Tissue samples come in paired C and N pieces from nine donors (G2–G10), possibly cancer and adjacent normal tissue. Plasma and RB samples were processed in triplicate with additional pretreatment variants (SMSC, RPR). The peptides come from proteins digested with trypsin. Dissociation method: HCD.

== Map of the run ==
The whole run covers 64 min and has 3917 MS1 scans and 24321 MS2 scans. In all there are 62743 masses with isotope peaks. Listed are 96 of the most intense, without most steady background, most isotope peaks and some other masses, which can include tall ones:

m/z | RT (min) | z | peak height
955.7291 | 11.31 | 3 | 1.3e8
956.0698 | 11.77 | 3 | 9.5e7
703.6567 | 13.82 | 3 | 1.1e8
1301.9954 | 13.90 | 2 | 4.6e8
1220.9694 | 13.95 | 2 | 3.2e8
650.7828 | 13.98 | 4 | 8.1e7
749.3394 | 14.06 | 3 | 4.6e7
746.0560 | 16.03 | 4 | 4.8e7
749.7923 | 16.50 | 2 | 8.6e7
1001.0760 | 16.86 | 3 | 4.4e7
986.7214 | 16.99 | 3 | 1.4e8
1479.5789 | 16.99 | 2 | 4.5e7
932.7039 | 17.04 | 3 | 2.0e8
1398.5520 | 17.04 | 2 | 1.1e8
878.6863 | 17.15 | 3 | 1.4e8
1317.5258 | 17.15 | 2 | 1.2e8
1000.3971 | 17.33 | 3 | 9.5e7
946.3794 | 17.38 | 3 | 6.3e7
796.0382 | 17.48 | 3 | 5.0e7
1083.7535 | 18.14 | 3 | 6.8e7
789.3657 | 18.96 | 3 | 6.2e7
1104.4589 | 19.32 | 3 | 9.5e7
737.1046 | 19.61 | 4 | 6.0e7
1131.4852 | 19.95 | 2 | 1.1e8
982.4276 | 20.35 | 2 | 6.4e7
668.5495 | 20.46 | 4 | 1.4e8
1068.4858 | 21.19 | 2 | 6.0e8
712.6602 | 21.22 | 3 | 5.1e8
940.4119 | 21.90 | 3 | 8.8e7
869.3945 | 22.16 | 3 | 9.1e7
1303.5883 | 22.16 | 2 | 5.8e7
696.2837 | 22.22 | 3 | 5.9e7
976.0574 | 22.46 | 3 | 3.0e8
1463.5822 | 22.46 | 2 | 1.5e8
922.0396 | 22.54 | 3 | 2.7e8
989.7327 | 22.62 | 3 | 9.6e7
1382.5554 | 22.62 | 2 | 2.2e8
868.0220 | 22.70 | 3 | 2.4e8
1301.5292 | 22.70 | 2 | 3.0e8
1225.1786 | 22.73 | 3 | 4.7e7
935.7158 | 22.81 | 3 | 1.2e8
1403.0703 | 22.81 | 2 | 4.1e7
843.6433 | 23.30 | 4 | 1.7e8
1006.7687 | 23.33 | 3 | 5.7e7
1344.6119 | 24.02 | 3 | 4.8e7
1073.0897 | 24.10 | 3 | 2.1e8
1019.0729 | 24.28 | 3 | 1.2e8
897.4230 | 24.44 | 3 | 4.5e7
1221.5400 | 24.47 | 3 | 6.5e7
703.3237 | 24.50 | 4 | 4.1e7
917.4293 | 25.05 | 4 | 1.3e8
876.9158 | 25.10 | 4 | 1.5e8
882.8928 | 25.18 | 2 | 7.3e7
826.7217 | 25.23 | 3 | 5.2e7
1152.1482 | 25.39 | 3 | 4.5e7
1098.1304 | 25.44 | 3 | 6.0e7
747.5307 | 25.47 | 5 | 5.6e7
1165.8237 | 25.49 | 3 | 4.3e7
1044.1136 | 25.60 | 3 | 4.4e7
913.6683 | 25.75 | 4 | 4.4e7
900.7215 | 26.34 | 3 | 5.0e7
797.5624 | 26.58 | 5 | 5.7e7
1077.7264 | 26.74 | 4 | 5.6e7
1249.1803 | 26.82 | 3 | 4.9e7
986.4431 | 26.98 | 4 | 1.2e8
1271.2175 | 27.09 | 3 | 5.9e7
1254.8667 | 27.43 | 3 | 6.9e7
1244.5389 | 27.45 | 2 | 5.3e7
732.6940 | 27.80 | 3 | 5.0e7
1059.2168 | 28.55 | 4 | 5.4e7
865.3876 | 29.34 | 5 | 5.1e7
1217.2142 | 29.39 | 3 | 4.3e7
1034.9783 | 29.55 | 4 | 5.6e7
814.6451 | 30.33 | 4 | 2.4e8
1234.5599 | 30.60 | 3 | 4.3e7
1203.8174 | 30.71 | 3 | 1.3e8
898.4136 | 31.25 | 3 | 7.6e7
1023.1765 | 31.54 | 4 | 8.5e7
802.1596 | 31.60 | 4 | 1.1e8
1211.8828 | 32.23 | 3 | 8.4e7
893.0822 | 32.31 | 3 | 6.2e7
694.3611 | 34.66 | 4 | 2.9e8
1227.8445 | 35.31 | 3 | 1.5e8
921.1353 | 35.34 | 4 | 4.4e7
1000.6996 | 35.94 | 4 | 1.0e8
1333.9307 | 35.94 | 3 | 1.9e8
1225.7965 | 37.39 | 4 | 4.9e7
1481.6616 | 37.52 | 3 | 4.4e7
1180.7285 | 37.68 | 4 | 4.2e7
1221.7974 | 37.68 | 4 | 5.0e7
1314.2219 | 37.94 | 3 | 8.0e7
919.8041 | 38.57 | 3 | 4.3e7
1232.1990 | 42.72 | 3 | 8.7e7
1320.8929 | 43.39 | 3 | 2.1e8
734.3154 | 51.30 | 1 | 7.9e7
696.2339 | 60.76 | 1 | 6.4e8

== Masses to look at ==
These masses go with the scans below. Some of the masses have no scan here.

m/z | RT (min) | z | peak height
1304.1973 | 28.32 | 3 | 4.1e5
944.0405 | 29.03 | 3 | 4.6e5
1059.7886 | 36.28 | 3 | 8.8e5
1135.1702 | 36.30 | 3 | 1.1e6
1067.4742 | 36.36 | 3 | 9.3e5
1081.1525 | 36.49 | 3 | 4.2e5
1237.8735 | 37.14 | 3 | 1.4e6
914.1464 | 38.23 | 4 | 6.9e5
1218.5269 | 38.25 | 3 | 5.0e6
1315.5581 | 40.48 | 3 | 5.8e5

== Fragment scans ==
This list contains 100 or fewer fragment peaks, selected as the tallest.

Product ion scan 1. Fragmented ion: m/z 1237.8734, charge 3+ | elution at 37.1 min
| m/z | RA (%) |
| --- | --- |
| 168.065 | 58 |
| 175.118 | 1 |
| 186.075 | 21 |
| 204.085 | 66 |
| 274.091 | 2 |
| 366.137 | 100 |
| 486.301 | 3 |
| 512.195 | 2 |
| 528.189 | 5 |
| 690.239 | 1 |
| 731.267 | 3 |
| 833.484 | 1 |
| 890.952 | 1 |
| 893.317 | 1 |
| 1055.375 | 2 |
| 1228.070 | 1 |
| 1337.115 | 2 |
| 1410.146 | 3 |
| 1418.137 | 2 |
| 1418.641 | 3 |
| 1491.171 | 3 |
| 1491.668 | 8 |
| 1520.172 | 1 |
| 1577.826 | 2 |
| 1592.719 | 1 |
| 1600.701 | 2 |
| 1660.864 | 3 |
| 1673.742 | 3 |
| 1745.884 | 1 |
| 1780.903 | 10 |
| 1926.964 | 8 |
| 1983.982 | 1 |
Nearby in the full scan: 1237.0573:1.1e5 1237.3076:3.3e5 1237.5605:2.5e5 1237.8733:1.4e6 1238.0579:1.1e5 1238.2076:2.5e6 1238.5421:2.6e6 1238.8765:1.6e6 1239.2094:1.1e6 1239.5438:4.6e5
Sequences that fit:
1. MIEN[Glycan:HexNAc5Hex6Fuc1]GSLSFLPTLR (90%)
Fragment annotation: 175.118 -> y1, 486.301 -> y4, 833.484 -> y7, 168.065 -> HexNAc-2H2O, 186.075 -> HexNAc-H2O, 204.085 -> HexNAc, 366.137 -> HexHexNAc, 512.195 -> HexHexNAcFuc, 528.189 -> Hex2HexNAc, 890.952 -> Y1(2+), 1577.826 -> Y0, 1780.903 -> Y1, 1926.964 -> Y1+Fuc, 1983.982 -> Y2

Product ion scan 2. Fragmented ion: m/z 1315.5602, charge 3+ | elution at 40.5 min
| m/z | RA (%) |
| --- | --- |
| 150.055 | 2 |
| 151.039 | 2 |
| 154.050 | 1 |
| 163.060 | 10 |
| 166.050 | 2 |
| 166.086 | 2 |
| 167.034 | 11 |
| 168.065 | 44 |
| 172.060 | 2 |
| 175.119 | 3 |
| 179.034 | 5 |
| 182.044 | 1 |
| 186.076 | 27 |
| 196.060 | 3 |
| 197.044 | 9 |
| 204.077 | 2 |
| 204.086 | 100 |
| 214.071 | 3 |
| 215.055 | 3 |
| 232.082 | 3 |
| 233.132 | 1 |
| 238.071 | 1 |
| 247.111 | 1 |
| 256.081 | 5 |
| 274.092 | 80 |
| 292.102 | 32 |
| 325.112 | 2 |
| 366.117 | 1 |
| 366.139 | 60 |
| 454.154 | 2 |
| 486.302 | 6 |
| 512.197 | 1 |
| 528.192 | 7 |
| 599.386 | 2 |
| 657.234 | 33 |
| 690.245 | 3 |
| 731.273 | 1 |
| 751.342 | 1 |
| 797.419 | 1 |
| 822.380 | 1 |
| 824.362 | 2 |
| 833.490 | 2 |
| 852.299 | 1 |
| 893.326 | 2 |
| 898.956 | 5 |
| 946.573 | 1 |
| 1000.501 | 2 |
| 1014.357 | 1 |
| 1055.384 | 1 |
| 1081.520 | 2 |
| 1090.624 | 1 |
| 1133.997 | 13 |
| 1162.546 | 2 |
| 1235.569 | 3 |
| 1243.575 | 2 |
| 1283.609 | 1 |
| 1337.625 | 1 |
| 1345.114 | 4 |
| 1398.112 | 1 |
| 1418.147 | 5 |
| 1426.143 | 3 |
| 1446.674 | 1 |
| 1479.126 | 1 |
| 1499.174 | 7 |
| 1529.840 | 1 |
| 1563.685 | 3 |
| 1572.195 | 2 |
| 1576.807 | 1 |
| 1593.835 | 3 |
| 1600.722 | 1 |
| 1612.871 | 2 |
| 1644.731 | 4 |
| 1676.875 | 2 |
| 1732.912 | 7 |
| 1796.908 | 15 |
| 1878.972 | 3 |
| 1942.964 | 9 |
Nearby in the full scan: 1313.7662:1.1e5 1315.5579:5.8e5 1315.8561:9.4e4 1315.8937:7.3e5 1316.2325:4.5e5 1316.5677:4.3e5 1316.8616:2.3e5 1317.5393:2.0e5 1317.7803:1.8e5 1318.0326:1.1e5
Sequences that fit:
1. M[Oxidation]IEN[Glycan:HexNAc4Hex5Fuc1NeuAc2]GSLSFLPTLR (90%)
Fragment annotation: 175.119 -> y1, 486.302 -> y4, 599.386 -> y5, 833.490 -> y7, 946.573 -> y8, 1090.624 -> y10, 233.132 -> a2, 168.065 -> HexNAc-2H2O, 186.076 -> HexNAc-H2O, 204.086 -> HexNAc, 274.092 -> NeuAc-H2O, 292.102 -> NeuAc, 366.139 -> HexHexNAc, 512.197 -> HexHexNAcFuc, 528.192 -> Hex2HexNAc, 657.234 -> HexHexNAcNeuAc, 797.419 -> Y0(2+), 898.956 -> Y1(2+), 1000.501 -> Y2(2+), 1081.520 -> Y3(2+), 1162.546 -> Y4(2+), 1243.575 -> Y5(2+), 1593.835 -> Y0, 1796.908 -> Y1, 1942.964 -> Y1+Fuc

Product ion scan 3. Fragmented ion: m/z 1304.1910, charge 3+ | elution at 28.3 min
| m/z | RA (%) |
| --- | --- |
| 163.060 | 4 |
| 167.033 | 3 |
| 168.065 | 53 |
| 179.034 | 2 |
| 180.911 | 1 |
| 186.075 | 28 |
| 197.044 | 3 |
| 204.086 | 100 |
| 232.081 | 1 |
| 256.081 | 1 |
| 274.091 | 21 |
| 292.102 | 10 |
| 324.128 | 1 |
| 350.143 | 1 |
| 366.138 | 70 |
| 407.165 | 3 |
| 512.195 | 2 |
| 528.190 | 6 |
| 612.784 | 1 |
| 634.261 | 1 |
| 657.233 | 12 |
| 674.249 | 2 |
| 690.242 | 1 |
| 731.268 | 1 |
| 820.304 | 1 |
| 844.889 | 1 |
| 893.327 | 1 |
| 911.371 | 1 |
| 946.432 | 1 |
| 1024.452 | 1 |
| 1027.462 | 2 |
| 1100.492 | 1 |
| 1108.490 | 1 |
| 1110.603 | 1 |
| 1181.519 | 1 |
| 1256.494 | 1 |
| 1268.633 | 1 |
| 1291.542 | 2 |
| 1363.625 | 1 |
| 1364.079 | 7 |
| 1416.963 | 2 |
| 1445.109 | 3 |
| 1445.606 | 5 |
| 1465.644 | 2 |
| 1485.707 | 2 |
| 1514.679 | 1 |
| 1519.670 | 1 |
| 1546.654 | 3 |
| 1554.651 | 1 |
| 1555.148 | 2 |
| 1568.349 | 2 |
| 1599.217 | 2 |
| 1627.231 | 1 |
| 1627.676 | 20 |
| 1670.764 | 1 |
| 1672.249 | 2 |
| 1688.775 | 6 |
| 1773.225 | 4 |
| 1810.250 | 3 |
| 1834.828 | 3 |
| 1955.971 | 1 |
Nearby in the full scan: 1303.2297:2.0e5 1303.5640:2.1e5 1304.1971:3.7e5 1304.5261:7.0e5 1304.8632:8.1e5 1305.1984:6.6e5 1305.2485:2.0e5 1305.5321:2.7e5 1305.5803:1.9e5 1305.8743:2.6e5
Sequences that fit:
1. EGHFYYN[Glycan:HexNAc5Hex6Fuc1NeuAc1]ISEVK (90%)
Fragment annotation: 324.128 -> b3, 634.261 -> b5, 911.371 -> b7, 1024.452 -> b8, 168.065 -> HexNAc-2H2O, 186.075 -> HexNAc-H2O, 204.086 -> HexNAc, 274.091 -> NeuAc-H2O, 292.102 -> NeuAc, 366.138 -> HexHexNAc, 512.195 -> HexHexNAcFuc, 528.190 -> Hex2HexNAc, 657.233 -> HexHexNAcNeuAc, 844.889 -> Y1(2+), 946.432 -> Y2(2+), 1027.462 -> Y3(2+), 1108.490 -> Y4(2+), 1485.707 -> Y0, 1688.775 -> Y1, 1834.828 -> Y1+Fuc

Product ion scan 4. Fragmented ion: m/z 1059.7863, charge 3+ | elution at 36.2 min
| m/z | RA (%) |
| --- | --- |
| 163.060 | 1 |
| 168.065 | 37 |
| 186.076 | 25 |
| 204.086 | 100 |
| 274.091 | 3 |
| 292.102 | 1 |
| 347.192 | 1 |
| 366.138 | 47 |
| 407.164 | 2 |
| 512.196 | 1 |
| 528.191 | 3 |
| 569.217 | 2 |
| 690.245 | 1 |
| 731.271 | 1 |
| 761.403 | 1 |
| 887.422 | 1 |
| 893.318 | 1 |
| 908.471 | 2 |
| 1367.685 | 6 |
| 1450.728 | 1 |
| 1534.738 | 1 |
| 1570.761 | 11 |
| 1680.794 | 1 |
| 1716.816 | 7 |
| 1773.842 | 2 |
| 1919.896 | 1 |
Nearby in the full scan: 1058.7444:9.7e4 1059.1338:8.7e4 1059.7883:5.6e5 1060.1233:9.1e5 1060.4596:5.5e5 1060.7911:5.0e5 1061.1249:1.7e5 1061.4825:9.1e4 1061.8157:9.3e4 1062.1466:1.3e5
Sequences that fit:
1. NMTLFSDLVAEK plus an N-glycan near 1810 Da; its composition is open (90%)
Fragment annotation: 347.192 -> y3, 761.403 -> y7, 908.471 -> y8, 168.065 -> HexNAc-2H2O, 186.076 -> HexNAc-H2O, 204.086 -> HexNAc, 366.138 -> HexHexNAc, 512.196 -> HexHexNAcFuc, 528.191 -> Hex2HexNAc, 887.422 -> Y2(2+), 1367.685 -> Y0, 1570.761 -> Y1, 1716.816 -> Y1+Fuc, 1773.842 -> Y2, 1919.896 -> Y2+Fuc

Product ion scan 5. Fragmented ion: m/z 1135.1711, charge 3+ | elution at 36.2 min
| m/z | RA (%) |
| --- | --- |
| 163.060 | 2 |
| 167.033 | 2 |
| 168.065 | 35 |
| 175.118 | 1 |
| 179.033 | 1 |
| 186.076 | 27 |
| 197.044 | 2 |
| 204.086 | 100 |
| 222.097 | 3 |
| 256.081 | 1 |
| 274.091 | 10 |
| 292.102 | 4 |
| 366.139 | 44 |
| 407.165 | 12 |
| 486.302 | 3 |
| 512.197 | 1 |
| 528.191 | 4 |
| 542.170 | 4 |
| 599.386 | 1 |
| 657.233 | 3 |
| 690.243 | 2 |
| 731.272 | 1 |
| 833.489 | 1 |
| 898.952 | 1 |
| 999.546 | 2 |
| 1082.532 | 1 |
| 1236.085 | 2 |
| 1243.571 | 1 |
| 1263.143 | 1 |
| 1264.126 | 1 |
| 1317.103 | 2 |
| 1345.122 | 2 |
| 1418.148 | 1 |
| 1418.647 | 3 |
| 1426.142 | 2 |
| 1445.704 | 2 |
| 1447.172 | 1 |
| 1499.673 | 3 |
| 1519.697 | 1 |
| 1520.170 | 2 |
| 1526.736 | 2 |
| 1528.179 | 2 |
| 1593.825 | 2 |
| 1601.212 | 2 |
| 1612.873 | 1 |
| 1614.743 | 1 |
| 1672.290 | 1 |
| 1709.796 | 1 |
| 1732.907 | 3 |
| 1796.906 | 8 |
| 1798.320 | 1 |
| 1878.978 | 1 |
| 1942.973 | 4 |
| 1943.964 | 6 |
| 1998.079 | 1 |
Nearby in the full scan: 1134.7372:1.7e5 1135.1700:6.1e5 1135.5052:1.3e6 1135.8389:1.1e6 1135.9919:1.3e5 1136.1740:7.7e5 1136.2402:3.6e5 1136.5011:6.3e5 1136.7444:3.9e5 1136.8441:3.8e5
Sequences that fit:
1. M[Oxidation]IENGSLSFLPTLR plus an N-glycan near 1810 Da; its composition is open (90%)
Fragment annotation: 175.118 -> y1, 486.302 -> y4, 599.386 -> y5, 833.489 -> y7, 168.065 -> HexNAc-2H2O, 186.076 -> HexNAc-H2O, 204.086 -> HexNAc, 366.139 -> HexHexNAc, 512.197 -> HexHexNAcFuc, 528.191 -> Hex2HexNAc, 898.952 -> Y1(2+), 1243.571 -> Y5(2+), 1593.825 -> Y0, 1796.906 -> Y1, 1942.973 -> Y1+Fuc, 1943.964 -> Y1+Fuc isotope

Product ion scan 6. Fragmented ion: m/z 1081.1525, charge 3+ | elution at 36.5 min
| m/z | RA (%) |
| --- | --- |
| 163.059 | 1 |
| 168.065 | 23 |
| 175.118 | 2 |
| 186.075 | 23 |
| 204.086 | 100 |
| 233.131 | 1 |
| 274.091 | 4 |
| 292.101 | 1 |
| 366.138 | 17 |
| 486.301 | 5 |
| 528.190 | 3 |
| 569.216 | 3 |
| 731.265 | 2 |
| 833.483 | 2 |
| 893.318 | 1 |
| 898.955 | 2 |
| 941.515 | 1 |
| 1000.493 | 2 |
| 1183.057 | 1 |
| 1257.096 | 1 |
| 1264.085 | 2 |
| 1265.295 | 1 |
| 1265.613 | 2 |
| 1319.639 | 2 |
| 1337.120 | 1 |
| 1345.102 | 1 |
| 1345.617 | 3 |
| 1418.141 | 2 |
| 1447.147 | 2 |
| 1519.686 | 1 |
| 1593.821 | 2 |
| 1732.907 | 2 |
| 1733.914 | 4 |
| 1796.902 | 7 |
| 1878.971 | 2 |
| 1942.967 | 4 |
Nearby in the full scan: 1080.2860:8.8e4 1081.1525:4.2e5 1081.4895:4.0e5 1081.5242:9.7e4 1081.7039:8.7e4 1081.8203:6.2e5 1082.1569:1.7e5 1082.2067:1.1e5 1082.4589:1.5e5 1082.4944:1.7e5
Sequences that fit:
1. M[Oxidation]IENGSLSFLPTLR carrying about 1648 Da of N-glycan of unsettled composition (90%)
Fragment annotation: 175.118 -> y1, 486.301 -> y4, 833.483 -> y7, 233.131 -> a2, 168.065 -> HexNAc-2H2O, 186.075 -> HexNAc-H2O, 204.086 -> HexNAc, 366.138 -> HexHexNAc, 528.190 -> Hex2HexNAc, 898.955 -> Y1(2+), 1000.493 -> Y2(2+), 1593.821 -> Y0, 1796.902 -> Y1, 1942.967 -> Y1+Fuc

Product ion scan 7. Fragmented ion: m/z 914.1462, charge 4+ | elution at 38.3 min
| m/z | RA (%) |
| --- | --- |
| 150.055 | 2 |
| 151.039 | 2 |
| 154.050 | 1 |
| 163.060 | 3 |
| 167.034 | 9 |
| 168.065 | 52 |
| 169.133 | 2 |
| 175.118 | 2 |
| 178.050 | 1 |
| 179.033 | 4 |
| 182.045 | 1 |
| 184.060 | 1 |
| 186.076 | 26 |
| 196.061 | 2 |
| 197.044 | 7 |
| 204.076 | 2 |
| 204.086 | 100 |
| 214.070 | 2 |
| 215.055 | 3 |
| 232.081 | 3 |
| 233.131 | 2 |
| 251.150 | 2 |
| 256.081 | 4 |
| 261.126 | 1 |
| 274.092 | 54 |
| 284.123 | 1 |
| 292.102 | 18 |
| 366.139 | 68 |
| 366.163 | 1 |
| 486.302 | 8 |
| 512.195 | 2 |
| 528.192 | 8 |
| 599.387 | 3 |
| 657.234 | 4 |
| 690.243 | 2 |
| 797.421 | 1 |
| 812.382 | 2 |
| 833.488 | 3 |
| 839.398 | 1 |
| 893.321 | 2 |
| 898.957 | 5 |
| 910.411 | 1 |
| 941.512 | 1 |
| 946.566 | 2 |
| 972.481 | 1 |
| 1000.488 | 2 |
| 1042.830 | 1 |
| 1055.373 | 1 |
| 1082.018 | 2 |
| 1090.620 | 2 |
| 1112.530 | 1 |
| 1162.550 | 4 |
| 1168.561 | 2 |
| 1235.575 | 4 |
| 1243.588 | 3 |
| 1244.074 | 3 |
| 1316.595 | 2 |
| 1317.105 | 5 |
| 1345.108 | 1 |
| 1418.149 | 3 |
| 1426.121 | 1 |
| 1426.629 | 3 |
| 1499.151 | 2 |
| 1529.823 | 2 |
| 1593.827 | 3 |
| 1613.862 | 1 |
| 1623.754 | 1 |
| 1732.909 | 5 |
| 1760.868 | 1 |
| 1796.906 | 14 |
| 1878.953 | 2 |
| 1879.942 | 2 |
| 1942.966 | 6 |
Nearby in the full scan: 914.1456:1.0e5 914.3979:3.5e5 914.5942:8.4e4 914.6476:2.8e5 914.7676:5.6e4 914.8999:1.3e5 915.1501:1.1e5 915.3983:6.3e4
Sequences that fit:
1. M[Oxidation]IEN[Glycan:HexNAc4Hex5Fuc1NeuAc1]GSLSFLPTLR (90%)
Fragment annotation: 175.118 -> y1, 486.302 -> y4, 599.387 -> y5, 833.488 -> y7, 946.566 -> y8, 1090.620 -> y10, 261.126 -> b2, 233.131 -> a2, 168.065 -> HexNAc-2H2O, 186.076 -> HexNAc-H2O, 204.086 -> HexNAc, 274.092 -> NeuAc-H2O, 292.102 -> NeuAc, 366.139 -> HexHexNAc, 512.195 -> HexHexNAcFuc, 528.192 -> Hex2HexNAc, 657.234 -> HexHexNAcNeuAc, 797.421 -> Y0(2+), 898.957 -> Y1(2+), 1000.488 -> Y2(2+), 1162.550 -> Y4(2+), 1593.827 -> Y0, 1796.906 -> Y1, 1942.966 -> Y1+Fuc

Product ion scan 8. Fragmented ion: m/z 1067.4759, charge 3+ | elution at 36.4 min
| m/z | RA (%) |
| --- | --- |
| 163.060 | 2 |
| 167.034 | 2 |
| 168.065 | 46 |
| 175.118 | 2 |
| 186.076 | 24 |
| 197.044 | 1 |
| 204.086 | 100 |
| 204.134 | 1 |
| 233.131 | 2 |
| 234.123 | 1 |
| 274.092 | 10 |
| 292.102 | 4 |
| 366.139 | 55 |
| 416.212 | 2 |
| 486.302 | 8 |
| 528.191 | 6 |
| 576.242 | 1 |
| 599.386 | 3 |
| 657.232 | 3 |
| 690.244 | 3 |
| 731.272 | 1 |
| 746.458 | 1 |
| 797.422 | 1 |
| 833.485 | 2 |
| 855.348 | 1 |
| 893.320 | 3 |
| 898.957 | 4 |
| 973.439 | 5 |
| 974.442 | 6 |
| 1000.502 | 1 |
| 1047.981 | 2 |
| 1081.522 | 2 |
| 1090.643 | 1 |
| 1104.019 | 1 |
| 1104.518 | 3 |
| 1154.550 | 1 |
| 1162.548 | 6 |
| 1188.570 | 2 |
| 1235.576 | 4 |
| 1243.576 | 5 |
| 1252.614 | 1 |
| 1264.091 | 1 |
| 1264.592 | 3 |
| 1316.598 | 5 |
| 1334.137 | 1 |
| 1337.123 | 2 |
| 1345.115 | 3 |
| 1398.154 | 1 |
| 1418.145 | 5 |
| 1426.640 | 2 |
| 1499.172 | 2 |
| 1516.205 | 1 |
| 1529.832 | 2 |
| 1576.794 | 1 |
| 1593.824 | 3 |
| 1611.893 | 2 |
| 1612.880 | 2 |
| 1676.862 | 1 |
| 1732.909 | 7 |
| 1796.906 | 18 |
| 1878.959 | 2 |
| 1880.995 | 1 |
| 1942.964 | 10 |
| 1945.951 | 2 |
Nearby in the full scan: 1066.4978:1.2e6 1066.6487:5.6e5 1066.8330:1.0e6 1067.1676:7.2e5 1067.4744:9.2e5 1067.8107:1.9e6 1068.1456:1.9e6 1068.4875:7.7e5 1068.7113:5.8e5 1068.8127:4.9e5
Sequences that fit:
1. M[Oxidation]IENGSLSFLPTLR, glycosylated (about 1607 Da of glycan, composition uncertain) (90%)
Fragment annotation: 175.118 -> y1, 486.302 -> y4, 599.386 -> y5, 746.458 -> y6, 833.485 -> y7, 233.131 -> a2, 168.065 -> HexNAc-2H2O, 186.076 -> HexNAc-H2O, 204.086 -> HexNAc, 366.139 -> HexHexNAc, 528.191 -> Hex2HexNAc, 797.422 -> Y0(2+), 898.957 -> Y1(2+), 1000.502 -> Y2(2+), 1081.522 -> Y3(2+), 1162.548 -> Y4(2+), 1243.576 -> Y5(2+), 1593.824 -> Y0, 1796.906 -> Y1, 1942.964 -> Y1+Fuc

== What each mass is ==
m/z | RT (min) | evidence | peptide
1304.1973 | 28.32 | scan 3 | EGHFYYN[Glycan:HexNAc5Hex6Fuc1NeuAc1]ISEVK
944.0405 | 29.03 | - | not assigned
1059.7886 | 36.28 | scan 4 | NMTLFSDLVAEK carrying about 1810 Da of N-glycan of unsettled composition
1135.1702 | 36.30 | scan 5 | M[Oxidation]IENGSLSFLPTLR with an N-glycan of about 1810 Da, composition not settled
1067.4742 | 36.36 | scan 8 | M[Oxidation]IENGSLSFLPTLR plus an N-glycan near 1607 Da; its composition is open
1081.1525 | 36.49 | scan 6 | M[Oxidation]IENGSLSFLPTLR, glycosylated (about 1648 Da of glycan, composition uncertain)
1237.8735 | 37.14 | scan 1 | MIEN[Glycan:HexNAc5Hex6Fuc1]GSLSFLPTLR
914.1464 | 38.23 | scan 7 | M[Oxidation]IEN[Glycan:HexNAc4Hex5Fuc1NeuAc1]GSLSFLPTLR
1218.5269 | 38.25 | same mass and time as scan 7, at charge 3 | M[Oxidation]IEN[Glycan:HexNAc4Hex5Fuc1NeuAc1]GSLSFLPTLR
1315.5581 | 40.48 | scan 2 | M[Oxidation]IEN[Glycan:HexNAc4Hex5Fuc1NeuAc2]GSLSFLPTLR